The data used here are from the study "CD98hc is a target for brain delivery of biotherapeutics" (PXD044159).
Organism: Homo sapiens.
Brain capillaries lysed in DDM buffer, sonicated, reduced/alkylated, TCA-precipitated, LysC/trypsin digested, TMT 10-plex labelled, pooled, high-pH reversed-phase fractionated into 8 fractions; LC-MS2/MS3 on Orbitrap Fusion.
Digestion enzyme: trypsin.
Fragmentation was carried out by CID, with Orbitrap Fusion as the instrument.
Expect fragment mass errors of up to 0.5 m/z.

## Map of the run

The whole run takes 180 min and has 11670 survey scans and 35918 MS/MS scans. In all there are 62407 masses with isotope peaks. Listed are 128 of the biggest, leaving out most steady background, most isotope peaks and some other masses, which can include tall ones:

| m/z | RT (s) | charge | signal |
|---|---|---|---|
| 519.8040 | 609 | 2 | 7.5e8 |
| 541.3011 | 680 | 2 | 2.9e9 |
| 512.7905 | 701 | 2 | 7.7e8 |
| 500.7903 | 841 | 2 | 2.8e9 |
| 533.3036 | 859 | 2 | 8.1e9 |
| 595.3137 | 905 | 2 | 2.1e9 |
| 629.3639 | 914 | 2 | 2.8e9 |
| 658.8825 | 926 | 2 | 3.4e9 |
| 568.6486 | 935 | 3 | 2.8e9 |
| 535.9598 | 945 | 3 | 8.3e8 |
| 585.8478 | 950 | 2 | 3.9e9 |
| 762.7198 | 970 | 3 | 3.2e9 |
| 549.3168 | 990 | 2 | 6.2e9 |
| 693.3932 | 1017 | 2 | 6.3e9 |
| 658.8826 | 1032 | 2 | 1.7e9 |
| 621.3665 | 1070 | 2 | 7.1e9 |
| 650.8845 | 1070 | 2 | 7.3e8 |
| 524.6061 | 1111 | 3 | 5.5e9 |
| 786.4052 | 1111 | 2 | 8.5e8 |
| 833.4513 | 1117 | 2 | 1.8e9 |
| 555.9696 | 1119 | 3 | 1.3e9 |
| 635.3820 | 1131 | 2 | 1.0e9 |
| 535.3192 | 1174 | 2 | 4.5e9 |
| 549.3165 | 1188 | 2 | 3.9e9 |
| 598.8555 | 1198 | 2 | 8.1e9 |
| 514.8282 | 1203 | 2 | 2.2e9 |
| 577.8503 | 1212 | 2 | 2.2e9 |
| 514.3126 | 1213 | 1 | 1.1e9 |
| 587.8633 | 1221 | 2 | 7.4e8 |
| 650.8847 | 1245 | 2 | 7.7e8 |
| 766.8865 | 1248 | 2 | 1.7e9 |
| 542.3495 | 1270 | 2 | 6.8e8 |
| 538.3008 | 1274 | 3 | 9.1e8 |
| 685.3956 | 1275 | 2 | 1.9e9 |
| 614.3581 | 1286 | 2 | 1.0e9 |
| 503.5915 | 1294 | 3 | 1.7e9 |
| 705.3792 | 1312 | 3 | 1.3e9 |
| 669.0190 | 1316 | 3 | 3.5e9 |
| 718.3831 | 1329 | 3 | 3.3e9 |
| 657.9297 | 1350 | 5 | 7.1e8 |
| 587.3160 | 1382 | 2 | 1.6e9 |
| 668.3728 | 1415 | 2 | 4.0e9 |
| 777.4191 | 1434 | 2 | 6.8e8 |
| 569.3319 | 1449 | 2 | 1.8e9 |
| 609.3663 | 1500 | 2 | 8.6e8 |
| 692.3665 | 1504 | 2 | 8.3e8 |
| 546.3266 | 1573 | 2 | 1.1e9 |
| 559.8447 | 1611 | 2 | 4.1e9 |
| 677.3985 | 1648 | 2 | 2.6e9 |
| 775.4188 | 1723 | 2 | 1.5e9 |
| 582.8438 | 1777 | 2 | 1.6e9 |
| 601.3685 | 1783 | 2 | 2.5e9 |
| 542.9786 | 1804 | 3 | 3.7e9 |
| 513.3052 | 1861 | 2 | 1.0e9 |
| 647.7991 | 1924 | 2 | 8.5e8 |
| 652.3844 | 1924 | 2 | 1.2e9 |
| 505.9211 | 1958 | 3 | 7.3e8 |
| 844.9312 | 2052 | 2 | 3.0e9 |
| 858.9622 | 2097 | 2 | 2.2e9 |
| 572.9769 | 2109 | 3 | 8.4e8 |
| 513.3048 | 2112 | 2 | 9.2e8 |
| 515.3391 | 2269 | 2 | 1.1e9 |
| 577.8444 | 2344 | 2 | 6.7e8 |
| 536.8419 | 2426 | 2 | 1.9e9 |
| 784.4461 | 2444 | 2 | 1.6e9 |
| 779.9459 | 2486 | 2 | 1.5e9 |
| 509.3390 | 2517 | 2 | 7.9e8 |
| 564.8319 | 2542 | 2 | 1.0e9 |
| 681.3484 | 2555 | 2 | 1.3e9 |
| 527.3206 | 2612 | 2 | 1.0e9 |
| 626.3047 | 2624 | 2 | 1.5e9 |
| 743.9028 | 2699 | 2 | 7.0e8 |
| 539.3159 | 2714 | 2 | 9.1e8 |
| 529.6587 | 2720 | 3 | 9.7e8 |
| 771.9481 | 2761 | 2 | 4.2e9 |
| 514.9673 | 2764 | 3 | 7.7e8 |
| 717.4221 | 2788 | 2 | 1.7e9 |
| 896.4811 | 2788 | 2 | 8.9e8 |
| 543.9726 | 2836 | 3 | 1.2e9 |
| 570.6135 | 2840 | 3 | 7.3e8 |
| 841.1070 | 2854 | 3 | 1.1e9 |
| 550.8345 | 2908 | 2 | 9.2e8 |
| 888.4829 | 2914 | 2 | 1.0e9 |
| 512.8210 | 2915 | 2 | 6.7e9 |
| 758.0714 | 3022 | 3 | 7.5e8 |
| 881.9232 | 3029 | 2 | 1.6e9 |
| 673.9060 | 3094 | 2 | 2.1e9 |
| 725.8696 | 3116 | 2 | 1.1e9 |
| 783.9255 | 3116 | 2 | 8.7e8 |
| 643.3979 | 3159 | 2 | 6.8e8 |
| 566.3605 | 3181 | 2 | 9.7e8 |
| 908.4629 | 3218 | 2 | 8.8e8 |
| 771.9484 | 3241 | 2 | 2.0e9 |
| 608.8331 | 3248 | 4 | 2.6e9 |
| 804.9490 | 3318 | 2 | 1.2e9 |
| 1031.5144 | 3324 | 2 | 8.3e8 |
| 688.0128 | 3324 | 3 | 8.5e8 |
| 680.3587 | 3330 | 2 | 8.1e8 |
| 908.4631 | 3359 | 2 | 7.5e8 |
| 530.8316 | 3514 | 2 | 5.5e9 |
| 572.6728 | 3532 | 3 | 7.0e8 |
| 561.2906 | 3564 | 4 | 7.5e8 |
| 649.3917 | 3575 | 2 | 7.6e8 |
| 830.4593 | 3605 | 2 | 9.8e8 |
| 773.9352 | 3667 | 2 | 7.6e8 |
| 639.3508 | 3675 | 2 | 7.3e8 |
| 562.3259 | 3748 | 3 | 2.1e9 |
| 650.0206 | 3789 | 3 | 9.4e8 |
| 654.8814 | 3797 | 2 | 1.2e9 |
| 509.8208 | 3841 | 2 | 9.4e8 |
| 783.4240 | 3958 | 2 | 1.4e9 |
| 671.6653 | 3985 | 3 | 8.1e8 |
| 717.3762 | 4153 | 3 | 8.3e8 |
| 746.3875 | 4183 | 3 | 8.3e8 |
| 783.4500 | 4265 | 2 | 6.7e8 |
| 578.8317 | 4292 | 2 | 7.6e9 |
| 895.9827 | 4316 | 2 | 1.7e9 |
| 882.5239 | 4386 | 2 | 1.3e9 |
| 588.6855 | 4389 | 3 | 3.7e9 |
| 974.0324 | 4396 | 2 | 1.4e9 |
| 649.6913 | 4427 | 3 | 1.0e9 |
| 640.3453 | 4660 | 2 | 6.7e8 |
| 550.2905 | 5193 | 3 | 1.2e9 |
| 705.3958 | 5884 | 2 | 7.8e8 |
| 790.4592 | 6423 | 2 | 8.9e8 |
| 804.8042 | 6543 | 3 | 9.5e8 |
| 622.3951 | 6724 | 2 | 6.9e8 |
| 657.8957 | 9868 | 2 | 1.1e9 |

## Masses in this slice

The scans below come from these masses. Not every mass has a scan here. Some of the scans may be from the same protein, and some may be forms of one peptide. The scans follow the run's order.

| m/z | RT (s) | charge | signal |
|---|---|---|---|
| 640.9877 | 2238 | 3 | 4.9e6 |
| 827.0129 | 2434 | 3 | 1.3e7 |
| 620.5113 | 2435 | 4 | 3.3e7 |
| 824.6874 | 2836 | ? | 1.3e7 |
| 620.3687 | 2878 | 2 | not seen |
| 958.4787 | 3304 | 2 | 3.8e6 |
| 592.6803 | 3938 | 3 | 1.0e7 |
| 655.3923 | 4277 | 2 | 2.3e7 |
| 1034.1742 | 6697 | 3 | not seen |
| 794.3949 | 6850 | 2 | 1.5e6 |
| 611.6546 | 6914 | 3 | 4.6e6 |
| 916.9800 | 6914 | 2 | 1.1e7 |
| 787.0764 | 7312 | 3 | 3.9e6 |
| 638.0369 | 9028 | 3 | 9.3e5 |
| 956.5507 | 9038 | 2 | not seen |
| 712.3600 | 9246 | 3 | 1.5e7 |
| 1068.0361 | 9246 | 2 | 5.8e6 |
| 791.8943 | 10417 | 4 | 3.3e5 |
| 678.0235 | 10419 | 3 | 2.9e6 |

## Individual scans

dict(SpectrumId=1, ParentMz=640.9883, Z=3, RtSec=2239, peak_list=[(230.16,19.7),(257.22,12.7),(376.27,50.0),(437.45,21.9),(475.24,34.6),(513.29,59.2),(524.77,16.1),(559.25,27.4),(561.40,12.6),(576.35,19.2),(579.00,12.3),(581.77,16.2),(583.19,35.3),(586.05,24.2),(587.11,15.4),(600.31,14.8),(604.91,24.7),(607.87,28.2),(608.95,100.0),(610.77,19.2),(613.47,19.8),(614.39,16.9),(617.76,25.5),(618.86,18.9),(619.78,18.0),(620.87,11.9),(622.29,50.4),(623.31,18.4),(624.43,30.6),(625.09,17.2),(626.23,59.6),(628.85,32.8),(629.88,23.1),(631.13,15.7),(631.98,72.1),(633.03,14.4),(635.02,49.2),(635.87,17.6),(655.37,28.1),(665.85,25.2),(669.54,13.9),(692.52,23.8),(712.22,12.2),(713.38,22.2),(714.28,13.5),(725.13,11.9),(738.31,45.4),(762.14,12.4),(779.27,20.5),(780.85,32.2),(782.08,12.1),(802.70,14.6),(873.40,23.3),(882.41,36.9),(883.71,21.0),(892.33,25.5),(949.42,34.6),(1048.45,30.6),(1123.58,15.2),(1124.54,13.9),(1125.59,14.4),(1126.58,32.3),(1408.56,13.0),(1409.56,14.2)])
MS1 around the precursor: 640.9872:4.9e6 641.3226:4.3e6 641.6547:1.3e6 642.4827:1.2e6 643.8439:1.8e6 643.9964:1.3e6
Call: (+229.16)-C(+57.02)QTC(+57.02)LGVC(+57.02)AEHK(+229.16)
Confidence: firm
Labelled peaks:
257.22	y2²⁺
376.27	y1
475.24	b6²⁺
513.29	y2
524.77	b7²⁺
604.91	b8²⁺
635.02	prec-H2O³⁺
713.38	y4
714.28	y4 isotope
779.27	b4
873.40	y5
892.33	b5
949.42	b6
1048.45	b7
1125.59	y8-NH3
1408.56	b10
1409.56	b10 isotope

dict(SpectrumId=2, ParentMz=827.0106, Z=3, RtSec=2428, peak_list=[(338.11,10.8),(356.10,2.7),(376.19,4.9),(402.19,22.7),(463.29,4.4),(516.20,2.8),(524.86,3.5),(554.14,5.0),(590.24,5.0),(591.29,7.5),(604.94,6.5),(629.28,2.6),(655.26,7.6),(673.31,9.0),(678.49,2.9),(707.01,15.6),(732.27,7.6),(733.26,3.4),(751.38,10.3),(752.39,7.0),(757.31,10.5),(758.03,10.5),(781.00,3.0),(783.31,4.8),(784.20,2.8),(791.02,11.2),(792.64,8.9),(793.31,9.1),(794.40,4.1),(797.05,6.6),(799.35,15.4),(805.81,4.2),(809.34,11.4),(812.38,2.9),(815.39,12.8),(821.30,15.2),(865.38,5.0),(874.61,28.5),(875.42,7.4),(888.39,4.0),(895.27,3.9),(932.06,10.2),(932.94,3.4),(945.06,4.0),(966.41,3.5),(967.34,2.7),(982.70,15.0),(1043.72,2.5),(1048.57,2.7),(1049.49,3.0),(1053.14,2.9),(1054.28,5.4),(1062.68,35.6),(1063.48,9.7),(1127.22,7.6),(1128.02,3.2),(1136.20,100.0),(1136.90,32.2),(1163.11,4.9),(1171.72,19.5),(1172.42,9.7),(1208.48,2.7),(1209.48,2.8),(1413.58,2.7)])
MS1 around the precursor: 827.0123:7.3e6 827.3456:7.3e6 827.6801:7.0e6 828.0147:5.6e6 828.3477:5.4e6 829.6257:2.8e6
Call: HAFC(+57.02)TDYATGFC(+57.02)C(+57.02)HC(+57.02)QSK(+229.16)
Confidence: firm
Labelled peaks:
338.11	b3-H2O
356.10	b3
463.29	y2
516.20	b4
524.86	y6²⁺
591.29	y3
604.94	y7²⁺
673.31	b16³⁺
678.49	y8²⁺
707.01	y9²⁺
732.27	b6
733.26	b6 isotope
751.38	y4
757.31	y10²⁺
793.31	y11²⁺
821.30	prec-H2O³⁺
874.61	y12²⁺
888.39	y5
895.27	b7
932.06	y13²⁺
945.06	b15²⁺
966.41	b8
967.34	b8 isotope
982.70	y14²⁺
1048.57	y6
1049.49	b9-H2O
1062.68	y15²⁺
1136.20	y16²⁺
1171.72	y17²⁺
1208.48	y7
1413.58	b12-H2O

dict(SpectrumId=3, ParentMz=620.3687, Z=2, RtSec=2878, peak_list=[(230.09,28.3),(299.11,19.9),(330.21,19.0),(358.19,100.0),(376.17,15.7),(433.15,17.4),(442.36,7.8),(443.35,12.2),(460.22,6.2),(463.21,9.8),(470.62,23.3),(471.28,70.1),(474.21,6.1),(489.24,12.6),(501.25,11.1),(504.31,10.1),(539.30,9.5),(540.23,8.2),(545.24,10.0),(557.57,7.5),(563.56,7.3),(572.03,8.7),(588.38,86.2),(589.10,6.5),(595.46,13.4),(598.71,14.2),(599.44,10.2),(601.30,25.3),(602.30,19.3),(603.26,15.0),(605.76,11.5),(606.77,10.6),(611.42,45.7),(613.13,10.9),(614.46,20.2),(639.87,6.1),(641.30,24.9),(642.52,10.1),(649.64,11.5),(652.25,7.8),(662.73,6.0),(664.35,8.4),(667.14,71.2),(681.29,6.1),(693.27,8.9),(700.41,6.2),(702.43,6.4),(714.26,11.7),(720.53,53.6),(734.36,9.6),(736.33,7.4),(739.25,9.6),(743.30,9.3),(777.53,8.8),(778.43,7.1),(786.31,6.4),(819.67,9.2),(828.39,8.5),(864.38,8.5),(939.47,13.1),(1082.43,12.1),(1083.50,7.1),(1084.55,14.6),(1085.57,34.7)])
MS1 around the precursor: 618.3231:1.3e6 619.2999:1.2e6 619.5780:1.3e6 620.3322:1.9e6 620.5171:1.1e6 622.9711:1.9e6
Call: (+229.16)-AAEYISK(+229.16)
Confidence: fair
Labelled peaks:
358.19	y1-H2O
376.17	y1
463.21	y2
470.62	y6²⁺
501.25	b3
611.42	prec-H2O²⁺
664.35	b4
739.25	y4
777.53	b5
864.38	b6
939.47	y6

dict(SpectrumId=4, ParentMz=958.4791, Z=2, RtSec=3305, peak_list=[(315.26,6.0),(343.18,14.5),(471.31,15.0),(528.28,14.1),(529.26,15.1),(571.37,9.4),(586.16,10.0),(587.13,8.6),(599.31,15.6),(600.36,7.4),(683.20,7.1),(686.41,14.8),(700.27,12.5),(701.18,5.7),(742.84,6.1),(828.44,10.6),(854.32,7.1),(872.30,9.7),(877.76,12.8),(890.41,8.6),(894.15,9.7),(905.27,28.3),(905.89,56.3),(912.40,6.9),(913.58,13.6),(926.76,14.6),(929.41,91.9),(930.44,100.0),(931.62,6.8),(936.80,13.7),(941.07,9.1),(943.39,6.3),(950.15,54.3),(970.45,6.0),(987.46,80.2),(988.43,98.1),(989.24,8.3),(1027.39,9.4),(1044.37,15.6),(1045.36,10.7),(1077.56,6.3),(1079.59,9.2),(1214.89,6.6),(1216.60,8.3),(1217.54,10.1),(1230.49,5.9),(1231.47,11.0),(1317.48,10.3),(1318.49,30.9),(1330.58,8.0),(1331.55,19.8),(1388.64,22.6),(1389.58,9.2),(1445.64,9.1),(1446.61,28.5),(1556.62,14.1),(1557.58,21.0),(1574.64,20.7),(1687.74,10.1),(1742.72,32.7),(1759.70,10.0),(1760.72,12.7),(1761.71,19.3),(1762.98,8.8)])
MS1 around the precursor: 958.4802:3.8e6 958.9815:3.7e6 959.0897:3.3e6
Call: (+229.16)-LQGASWDTQNGPQER
Confidence: firm
Labelled peaks:
315.26	a1
343.18	b1
471.31	b2
528.28	b3
529.26	y4
571.37	a4
586.16	y5
599.31	b4
600.36	b4 isotope
683.20	y6-NH3
686.41	b5
700.27	y6
701.18	y6 isotope
828.44	y7
854.32	b6-H2O
872.30	b6
912.40	y8-NH3
929.41	y8
970.45	b7-NH3
987.46	b7
1027.39	y9-NH3
1044.37	y9
1045.36	y9 isotope
1216.60	b9
1230.49	y10
1317.48	y11
1330.58	b10
1388.64	y12
1389.58	y12 isotope
1445.64	y13
1556.62	y14-NH3

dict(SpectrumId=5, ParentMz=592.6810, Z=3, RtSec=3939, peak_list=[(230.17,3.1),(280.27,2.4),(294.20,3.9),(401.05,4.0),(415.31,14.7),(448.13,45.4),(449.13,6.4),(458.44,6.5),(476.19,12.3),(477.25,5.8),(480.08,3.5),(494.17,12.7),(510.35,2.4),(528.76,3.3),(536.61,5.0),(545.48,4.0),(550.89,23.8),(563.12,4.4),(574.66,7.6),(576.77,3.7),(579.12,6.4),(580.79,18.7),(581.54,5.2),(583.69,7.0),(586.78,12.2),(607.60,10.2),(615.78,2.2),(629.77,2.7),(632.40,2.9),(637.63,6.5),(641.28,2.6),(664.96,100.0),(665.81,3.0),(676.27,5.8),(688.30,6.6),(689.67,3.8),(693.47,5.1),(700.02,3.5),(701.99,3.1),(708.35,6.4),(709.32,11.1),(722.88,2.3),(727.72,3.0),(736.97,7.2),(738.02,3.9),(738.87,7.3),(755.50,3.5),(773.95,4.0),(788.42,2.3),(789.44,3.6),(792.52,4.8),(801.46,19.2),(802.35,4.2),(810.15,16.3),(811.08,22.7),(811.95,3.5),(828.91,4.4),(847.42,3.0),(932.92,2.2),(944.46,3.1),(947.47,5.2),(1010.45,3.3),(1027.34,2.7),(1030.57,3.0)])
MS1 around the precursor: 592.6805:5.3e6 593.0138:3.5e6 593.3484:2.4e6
Call: (+229.16)-K(+229.16)IESALLDGSER
Confidence: firm
Labelled peaks:
415.31	b3²⁺
448.13	y4
449.13	y4 isotope
494.17	b5²⁺
550.89	b6²⁺
563.12	y5
607.60	b7²⁺
664.96	b8²⁺
676.27	y6
693.47	b9²⁺
736.97	b10²⁺
789.44	y7
801.46	b11²⁺ or a3
947.47	y9

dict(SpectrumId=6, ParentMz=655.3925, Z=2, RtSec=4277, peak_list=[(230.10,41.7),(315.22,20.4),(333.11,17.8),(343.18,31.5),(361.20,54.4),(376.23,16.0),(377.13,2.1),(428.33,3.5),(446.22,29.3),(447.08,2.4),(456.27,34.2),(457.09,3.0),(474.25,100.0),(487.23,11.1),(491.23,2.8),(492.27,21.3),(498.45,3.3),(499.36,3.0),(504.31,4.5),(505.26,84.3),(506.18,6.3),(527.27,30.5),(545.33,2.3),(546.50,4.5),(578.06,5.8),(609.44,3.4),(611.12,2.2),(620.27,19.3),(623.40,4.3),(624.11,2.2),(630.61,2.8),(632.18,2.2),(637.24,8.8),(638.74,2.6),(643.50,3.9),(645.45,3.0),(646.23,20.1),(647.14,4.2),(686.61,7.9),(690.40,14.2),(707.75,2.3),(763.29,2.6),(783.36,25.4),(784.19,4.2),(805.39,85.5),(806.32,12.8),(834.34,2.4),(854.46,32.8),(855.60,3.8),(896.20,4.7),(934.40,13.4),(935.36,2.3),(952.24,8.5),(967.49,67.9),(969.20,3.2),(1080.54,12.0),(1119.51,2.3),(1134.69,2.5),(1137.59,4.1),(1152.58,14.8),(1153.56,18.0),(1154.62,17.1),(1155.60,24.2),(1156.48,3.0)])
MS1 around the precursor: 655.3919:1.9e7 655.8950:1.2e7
Call: (+229.16)-ILAYDEK(+229.16)
Confidence: firm
Labelled peaks:
315.22	a1
343.18	b1
376.23	y1
377.13	y1 isotope
428.33	a2
456.27	b2
457.09	b2 isotope
487.23	y2-H2O
505.26	y2
506.18	y2 isotope
527.27	b3
620.27	y3
646.23	prec-H2O²⁺
690.40	b4
783.36	y4
784.19	y4 isotope
805.39	b5
806.32	b5 isotope
854.46	y5
855.60	y5 isotope
934.40	b6
935.36	b6 isotope
967.49	y6

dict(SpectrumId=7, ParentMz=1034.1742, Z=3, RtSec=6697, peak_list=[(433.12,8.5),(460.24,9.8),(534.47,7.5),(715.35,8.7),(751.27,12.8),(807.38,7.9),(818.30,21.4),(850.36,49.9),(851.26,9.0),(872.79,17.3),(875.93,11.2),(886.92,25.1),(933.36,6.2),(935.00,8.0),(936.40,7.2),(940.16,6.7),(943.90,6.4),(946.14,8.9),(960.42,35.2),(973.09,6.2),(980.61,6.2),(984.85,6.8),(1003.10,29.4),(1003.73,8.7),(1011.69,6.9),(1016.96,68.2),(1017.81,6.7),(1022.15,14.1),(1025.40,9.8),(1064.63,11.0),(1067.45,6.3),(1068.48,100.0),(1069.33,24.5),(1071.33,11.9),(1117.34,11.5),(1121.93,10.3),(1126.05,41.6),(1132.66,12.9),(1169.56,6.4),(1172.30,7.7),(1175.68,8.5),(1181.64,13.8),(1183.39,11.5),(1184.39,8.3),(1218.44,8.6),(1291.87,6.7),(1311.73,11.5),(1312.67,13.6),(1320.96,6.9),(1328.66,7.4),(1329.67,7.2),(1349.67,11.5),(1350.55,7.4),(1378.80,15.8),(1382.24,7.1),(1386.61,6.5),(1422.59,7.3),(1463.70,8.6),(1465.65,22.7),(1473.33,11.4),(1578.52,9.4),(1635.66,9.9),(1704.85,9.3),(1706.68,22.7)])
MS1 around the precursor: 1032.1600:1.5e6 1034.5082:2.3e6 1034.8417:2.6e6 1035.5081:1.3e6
Call: (+229.16)-DDQYVPQC(+57.02)DDLGHFIPLQC(+57.02)HGK(+229.16)
Confidence: firm
Labelled peaks:
433.12	y2
460.24	b2
751.27	b4
818.30	b12²⁺ or y12²⁺
850.36	b5
851.26	b5 isotope
875.93	y13²⁺
886.92	b13²⁺
933.36	y14²⁺
960.42	b14²⁺
1016.96	b15²⁺
1068.48	y7
1069.33	y7 isotope
1121.93	b17²⁺
1126.05	y17²⁺
1175.68	y18²⁺
1181.64	y8
1218.44	b8-NH3
1311.73	y9-NH3
1320.96	y20²⁺
1328.66	y9
1329.67	y9 isotope
1350.55	b9
1378.80	y21²⁺
1465.65	y10 or b10
1578.52	b11
1635.66	b12

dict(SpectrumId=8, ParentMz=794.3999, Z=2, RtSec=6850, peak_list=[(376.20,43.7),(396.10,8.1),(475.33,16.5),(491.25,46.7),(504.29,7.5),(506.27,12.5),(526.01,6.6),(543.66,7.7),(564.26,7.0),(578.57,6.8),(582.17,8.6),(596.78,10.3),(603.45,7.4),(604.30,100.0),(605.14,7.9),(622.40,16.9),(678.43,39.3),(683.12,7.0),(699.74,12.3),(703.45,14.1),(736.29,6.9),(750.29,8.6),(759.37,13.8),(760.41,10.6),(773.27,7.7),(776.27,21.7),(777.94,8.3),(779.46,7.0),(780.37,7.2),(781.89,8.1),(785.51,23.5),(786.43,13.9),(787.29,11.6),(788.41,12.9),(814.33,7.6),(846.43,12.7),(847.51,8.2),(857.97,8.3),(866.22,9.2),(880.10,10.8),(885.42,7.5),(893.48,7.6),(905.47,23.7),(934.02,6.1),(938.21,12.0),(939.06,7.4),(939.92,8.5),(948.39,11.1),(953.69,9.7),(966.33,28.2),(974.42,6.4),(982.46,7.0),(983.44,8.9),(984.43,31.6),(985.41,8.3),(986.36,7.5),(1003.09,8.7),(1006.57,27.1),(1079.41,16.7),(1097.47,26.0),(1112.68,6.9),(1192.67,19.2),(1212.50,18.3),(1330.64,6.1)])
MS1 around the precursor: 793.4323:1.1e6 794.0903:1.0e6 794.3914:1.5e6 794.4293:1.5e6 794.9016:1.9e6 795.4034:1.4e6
Call: TMYWTDSVLDK(+229.16)
Confidence: firm
Labelled peaks:
376.20	y1
396.10	b3
491.25	y2
564.26	b4-H2O
582.17	b4
596.78	y8²⁺
604.30	y3
605.14	y3 isotope
678.43	y9²⁺
683.12	b5
703.45	y4
780.37	b6-H2O
785.51	prec-H2O²⁺
885.42	b7
905.47	y6
966.33	b8-H2O
984.43	b8
985.41	b8 isotope
1006.57	y7
1079.41	b9-H2O
1097.47	b9
1192.67	y8
1212.50	b10

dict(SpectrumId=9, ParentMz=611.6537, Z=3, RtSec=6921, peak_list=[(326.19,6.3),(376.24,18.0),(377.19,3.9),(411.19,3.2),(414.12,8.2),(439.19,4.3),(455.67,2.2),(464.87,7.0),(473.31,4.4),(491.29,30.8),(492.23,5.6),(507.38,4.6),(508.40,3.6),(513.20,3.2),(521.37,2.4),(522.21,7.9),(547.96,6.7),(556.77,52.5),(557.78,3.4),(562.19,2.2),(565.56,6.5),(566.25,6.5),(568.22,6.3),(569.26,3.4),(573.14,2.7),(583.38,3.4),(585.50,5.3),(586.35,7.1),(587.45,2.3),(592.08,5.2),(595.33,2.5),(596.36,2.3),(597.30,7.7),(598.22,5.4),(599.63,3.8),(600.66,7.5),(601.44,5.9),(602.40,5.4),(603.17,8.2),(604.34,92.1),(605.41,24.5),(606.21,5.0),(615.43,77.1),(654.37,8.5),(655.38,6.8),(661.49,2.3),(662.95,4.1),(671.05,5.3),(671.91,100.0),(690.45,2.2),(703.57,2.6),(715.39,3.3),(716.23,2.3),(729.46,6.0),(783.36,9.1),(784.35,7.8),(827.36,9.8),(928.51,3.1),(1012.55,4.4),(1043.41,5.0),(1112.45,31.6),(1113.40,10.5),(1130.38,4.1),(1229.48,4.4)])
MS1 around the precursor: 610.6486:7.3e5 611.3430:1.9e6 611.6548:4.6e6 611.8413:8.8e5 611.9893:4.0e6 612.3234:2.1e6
Compared with scan 8, the neutral mass is about 245.15 Da heavier. Recurring here: that scan's y1, y2, y3 and y4. Moved by the same mass: that scan's b4 to 827.36, b5 to 928.51, b7 to 1130.38, b8 to 1229.48.
Call: (+229.16)-TM(+15.99)YWTDSVLDK(+229.16)
Confidence: firm
Labelled peaks:
376.24	y1
377.19	y1 isotope
414.12	b4²⁺
473.31	y2-H2O
491.29	y2
492.23	y2 isotope
522.21	b6²⁺
556.77	b7-H2O²⁺
586.35	y3-H2O
587.45	y3-H2O isotope
604.34	y3
605.41	y3 isotope
615.43	b8²⁺
671.91	b9²⁺
703.57	y4
827.36	b4
928.51	b5
1043.41	b6
1112.45	b7-H2O
1113.40	b7-H2O isotope
1130.38	b7
1229.48	b8

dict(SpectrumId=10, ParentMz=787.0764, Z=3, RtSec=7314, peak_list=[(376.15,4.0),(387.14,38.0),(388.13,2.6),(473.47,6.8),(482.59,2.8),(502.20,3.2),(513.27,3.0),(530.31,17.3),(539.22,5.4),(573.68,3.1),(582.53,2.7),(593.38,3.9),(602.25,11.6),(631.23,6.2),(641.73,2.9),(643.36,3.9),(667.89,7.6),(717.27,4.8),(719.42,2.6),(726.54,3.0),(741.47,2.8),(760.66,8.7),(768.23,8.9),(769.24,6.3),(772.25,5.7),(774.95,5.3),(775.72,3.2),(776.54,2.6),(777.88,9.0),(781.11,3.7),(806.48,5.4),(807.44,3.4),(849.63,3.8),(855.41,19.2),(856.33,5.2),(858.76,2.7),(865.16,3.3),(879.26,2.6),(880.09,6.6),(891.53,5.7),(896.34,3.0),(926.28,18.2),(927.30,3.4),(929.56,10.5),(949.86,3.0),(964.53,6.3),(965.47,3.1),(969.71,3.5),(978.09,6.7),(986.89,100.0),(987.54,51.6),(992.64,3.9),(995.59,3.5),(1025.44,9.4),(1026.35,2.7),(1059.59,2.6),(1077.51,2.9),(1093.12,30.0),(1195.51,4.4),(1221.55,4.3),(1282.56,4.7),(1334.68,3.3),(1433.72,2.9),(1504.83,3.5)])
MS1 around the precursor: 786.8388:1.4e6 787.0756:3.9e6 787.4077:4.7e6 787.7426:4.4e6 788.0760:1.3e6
Call: (+229.16)-LAQTYGTLSGLVASHEDPN(+0.98)R
Confidence: firm
Labelled peaks:
387.14	y3
388.13	y3 isotope
502.20	y4
530.31	b8-H2O²⁺
602.25	b10-H2O²⁺
631.23	y5
641.73	y12²⁺
643.36	b4
667.89	b11²⁺
768.23	y6
777.88	y15²⁺
806.48	b5
807.44	b5 isotope
855.41	y7
856.33	y7 isotope
865.16	b15²⁺
926.28	y8
927.30	y8 isotope
929.56	b16²⁺
964.53	b7
965.47	b7 isotope
986.89	b17²⁺
1025.44	y9
1026.35	y9 isotope
1059.59	b8-H2O
1077.51	b8
1093.12	b19²⁺
1195.51	y11
1221.55	b10
1282.56	y12
1334.68	b11
1433.72	b12
1504.83	b13

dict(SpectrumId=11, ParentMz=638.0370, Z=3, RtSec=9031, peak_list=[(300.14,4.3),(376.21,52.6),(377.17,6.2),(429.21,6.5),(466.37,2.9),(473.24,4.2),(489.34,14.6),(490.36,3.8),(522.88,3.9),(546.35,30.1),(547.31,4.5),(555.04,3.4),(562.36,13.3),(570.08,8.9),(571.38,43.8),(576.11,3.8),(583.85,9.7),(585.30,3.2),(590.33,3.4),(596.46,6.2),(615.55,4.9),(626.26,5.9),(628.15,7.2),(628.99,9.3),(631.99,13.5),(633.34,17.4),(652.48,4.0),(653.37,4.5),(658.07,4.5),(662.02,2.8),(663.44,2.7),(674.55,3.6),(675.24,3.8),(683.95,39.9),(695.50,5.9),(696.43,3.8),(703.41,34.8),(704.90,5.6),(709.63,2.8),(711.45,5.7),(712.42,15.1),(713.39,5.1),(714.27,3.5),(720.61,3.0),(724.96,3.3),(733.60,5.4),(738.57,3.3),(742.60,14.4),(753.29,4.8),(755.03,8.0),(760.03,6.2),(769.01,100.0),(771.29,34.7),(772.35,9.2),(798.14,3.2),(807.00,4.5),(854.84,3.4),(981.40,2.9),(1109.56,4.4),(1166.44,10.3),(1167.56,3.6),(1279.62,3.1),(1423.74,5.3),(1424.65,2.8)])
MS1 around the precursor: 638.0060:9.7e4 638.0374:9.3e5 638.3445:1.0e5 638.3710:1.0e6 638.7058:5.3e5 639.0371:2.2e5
Call: SVLEGGDIPLQGLSGLK(+229.16)
Confidence: firm
Labelled peaks:
300.14	b3
376.21	y1
429.21	b4
466.37	y7²⁺
489.34	y2
490.36	y2 isotope
522.88	y8²⁺
546.35	y3
547.31	y3 isotope
562.36	y9-H2O²⁺
571.38	y9²⁺
583.85	b12²⁺
631.99	prec-H2O³⁺
633.34	y4
683.95	b14²⁺
703.41	b15-H2O²⁺
704.90	y12-H2O²⁺
712.42	b15²⁺
742.60	y13²⁺
753.29	b8-H2O
769.01	b16²⁺
771.29	b8
772.35	b8 isotope
807.00	y14²⁺
981.40	b10
1109.56	b11
1166.44	b12
1167.56	b12 isotope
1279.62	b13
1423.74	b15
1424.65	b15 isotope

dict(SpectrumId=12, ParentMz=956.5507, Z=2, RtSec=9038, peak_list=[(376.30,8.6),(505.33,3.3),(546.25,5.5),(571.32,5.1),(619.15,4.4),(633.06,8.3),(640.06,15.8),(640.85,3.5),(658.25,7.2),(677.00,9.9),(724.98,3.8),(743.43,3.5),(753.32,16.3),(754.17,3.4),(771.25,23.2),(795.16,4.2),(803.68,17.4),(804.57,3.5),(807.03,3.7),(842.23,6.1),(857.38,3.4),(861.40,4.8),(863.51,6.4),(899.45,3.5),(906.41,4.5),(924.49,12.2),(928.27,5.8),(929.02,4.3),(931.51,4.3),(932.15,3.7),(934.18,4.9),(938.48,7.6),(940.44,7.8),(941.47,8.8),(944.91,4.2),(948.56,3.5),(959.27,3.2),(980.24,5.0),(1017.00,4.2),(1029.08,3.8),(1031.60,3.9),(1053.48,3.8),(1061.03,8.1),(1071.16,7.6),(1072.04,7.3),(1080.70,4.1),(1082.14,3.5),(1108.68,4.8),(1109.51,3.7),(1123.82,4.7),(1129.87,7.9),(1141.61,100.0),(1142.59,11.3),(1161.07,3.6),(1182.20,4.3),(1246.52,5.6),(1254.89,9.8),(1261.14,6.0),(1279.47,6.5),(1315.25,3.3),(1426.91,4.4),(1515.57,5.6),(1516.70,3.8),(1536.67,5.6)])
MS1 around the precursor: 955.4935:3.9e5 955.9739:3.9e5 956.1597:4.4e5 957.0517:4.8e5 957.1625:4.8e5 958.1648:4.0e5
Same neutral mass as scan 11, in a different charge state and at about the same time. Recurring here: scan 11's b8, b13, y1, y3, y4, y9²⁺ and y14²⁺.
Call: SVLEGGDIPLQGLSGLK(+229.16)
Confidence: firm
Labelled peaks:
376.30	y1
546.25	y3
571.32	y9²⁺
633.06	y4
640.06	b7-H2O
658.25	b7
753.32	b8-H2O
754.17	b8-H2O isotope
771.25	b8
803.68	y6
804.57	y6 isotope
807.03	y14²⁺
863.51	y15²⁺
931.51	y7
1141.61	y9
1142.59	y9 isotope
1254.89	y10
1279.47	b13
1426.91	y12
1536.67	b16

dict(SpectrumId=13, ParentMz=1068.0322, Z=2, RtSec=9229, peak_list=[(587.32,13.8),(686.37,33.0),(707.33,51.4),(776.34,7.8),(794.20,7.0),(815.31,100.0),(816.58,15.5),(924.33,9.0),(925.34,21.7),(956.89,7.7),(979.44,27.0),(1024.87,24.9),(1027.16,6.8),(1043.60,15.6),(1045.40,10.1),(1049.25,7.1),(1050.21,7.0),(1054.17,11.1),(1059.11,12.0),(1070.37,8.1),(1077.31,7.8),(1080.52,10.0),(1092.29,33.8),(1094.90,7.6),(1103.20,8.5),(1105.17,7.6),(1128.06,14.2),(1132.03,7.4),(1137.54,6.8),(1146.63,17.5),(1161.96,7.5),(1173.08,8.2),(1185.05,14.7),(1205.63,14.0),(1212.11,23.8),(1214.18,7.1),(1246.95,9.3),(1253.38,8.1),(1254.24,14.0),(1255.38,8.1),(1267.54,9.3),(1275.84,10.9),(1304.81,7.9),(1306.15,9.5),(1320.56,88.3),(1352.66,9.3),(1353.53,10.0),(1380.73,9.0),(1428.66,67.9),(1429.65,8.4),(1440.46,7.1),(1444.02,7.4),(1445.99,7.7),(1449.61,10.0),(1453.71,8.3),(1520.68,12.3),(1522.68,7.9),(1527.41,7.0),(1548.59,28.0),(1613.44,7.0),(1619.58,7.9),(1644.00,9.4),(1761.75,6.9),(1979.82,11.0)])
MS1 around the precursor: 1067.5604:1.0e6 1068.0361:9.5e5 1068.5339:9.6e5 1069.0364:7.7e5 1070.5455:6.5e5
Call: (+229.16)-GSMSDSANILDEVPFPAR
Confidence: firm
Labelled peaks:
587.32	y5
686.37	y6
707.33	b5
776.34	b6-H2O
794.20	b6
815.31	y7
925.34	y17²⁺
979.44	b8
1043.60	y9
1059.11	prec-H2O²⁺
1092.29	b9
1205.63	b10
1320.56	b11
1428.66	y13
1429.65	y13 isotope
1449.61	b12
1520.68	a13
1548.59	b13
1761.75	y16

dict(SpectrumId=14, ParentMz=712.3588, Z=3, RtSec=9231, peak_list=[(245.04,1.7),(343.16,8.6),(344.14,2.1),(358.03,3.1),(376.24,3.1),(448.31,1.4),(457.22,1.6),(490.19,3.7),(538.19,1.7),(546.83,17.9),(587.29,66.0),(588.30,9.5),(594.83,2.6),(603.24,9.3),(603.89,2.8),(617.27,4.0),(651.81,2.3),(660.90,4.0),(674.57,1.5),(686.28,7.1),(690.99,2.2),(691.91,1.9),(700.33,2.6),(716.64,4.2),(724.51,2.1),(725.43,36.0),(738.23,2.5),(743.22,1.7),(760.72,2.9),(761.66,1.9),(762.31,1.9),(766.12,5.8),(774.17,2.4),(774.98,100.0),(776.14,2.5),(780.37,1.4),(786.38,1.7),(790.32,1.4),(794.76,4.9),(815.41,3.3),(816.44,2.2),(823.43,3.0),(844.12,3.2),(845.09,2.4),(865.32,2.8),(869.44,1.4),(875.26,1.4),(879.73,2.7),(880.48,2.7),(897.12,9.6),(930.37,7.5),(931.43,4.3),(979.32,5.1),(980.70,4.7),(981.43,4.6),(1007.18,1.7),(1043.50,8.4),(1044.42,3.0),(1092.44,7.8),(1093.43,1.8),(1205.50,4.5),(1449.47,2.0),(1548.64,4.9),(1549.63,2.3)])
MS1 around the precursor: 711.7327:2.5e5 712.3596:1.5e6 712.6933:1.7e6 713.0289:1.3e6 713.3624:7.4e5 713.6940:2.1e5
The same neutral mass as scan 13, at another charge and at about the same time. Shared peaks include that scan's b8, b9, b10, b13, y5, y6, y7 and y9.
Call: (+229.16)-GSMSDSANILDEVPFPAR
Confidence: firm
Labelled peaks:
343.16	y3
490.19	y4
546.83	b9²⁺
587.29	y5
588.30	y5 isotope
603.24	b10²⁺
651.81	b11-H2O²⁺
660.90	b11²⁺
686.28	y6
725.43	b12²⁺
774.98	b13²⁺
815.41	y7
816.44	y7 isotope
823.43	b14²⁺
865.32	b7
897.12	b15²⁺
930.37	y8
931.43	y8 isotope
979.32	b8
1043.50	y9
1044.42	y9 isotope
1092.44	b9
1093.43	b9 isotope
1205.50	b10
1548.64	b13
1549.63	b13 isotope

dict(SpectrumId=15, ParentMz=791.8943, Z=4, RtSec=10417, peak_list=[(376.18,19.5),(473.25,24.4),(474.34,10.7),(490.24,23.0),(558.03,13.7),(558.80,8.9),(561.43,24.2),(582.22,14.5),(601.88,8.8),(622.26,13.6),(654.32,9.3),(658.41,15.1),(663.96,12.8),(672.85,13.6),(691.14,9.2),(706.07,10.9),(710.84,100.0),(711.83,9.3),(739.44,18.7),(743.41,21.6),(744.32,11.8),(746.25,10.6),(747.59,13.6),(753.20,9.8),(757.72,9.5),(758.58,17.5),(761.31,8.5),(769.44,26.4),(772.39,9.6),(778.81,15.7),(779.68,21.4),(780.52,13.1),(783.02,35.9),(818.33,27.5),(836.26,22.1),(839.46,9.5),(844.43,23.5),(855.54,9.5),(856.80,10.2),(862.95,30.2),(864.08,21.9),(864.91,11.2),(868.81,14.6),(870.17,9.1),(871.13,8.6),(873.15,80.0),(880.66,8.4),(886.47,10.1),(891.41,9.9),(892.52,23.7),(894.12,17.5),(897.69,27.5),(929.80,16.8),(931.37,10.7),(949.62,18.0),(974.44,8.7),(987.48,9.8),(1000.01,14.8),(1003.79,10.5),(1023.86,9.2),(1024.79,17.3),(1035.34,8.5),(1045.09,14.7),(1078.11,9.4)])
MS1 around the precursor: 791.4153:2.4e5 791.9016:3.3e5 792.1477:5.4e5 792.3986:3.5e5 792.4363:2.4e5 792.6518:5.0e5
Call: (+229.16)-GTYEVGLEDNIGSNTEVFTYNAANK(+229.16)
Confidence: good
Labelled peaks:
376.18	y1
490.24	y2
561.43	y3
710.84	b11²⁺
739.44	b12²⁺
746.25	y5
783.02	b13²⁺
844.43	y13²⁺
873.15	y14²⁺
929.80	y15²⁺
949.62	b7
1078.11	b18²⁺

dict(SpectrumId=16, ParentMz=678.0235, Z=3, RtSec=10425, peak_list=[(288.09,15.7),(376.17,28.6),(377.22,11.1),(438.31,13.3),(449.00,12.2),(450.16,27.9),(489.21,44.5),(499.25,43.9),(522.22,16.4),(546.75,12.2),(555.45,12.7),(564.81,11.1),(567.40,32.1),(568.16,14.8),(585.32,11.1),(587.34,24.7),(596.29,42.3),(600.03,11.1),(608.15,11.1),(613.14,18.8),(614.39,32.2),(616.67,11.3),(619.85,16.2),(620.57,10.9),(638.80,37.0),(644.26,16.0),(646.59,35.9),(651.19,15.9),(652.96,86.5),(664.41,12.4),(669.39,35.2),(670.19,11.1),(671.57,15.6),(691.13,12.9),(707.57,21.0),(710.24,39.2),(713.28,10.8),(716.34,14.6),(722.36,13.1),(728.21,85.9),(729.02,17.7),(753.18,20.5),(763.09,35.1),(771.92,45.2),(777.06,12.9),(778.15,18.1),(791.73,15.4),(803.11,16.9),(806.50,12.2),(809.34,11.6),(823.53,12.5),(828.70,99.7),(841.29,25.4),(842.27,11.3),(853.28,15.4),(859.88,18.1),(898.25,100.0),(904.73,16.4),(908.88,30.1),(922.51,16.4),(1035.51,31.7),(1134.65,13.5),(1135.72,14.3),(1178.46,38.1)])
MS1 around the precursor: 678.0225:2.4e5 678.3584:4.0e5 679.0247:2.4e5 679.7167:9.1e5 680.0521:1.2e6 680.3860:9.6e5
Call: TLLSLHGSIIVGIDYDC(+57.02)R
Confidence: firm
Labelled peaks:
450.16	y3
499.25	y8²⁺
587.34	b12-H2O²⁺
596.29	b12²⁺
613.14	y4
652.96	b13²⁺
710.24	b14²⁺
722.36	b7
728.21	y5
729.02	y5 isotope
791.73	b15²⁺
809.34	b8 or y14²⁺
841.29	y6
842.27	y6 isotope
898.25	y7
922.51	b9
1035.51	b10
1134.65	b11

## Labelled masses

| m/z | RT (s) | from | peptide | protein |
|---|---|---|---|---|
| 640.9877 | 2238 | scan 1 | (+229.16)-C(+57.02)QTC(+57.02)LGVC(+57.02)AEHK(+229.16) | ITGB1 |
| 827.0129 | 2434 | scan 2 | HAFC(+57.02)TDYATGFC(+57.02)C(+57.02)HC(+57.02)QSK(+229.16) | NID2 |
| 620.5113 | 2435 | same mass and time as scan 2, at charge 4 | HAFC(+57.02)TDYATGFC(+57.02)C(+57.02)HC(+57.02)QSK(+229.16) | NID2 |
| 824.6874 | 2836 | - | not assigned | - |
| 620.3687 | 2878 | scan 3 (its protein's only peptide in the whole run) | (+229.16)-AAEYISK(+229.16) (uncertain) | CHN2, if the peptide is right (rests on one peptide) |
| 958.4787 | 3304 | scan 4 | (+229.16)-LQGASWDTQNGPQER | MLC1 |
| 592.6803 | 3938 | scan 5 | (+229.16)-K(+229.16)IESALLDGSER | NID2 |
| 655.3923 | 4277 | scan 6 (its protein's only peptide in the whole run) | (+229.16)-ILAYDEK(+229.16) | DPP6 (rests on one peptide) |
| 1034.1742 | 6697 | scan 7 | (+229.16)-DDQYVPQC(+57.02)DDLGHFIPLQC(+57.02)HGK(+229.16) | NID2 |
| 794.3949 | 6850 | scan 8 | TMYWTDSVLDK(+229.16) | NID2 |
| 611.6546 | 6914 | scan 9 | (+229.16)-TM(+15.99)YWTDSVLDK(+229.16) | NID2 |
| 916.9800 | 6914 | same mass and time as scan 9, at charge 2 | (+229.16)-TM(+15.99)YWTDSVLDK(+229.16) | NID2 |
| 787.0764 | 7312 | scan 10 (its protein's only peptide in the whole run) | (+229.16)-LAQTYGTLSGLVASHEDPN(+0.98)R | EMILIN3 (rests on one peptide) |
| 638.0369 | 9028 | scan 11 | SVLEGGDIPLQGLSGLK(+229.16) | SORBS1 |
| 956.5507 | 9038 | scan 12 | SVLEGGDIPLQGLSGLK(+229.16) | SORBS1 |
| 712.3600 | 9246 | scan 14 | (+229.16)-GSMSDSANILDEVPFPAR | MLC1 |
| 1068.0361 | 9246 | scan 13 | (+229.16)-GSMSDSANILDEVPFPAR | MLC1 |
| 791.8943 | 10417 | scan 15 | (+229.16)-GTYEVGLEDNIGSNTEVFTYNAANK(+229.16) | NID2 |
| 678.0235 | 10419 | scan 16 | TLLSLHGSIIVGIDYDC(+57.02)R | NID2 |

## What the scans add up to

- Scans 2, 5, 7, 8, 9, 15 and 16: 6 peptides of Nidogen-2 (NID2, Q14112). These scans cover residues 461-485, 498-515, 1036-1057, 1135-1152 and 1199-1220 of its 1375 residues.
- Scans 4, 13 and 14: 2 peptides of Membrane protein MLC1 (MLC1, Q15049). These scans cover residues 176-193 and 335-349 of its 377 residues.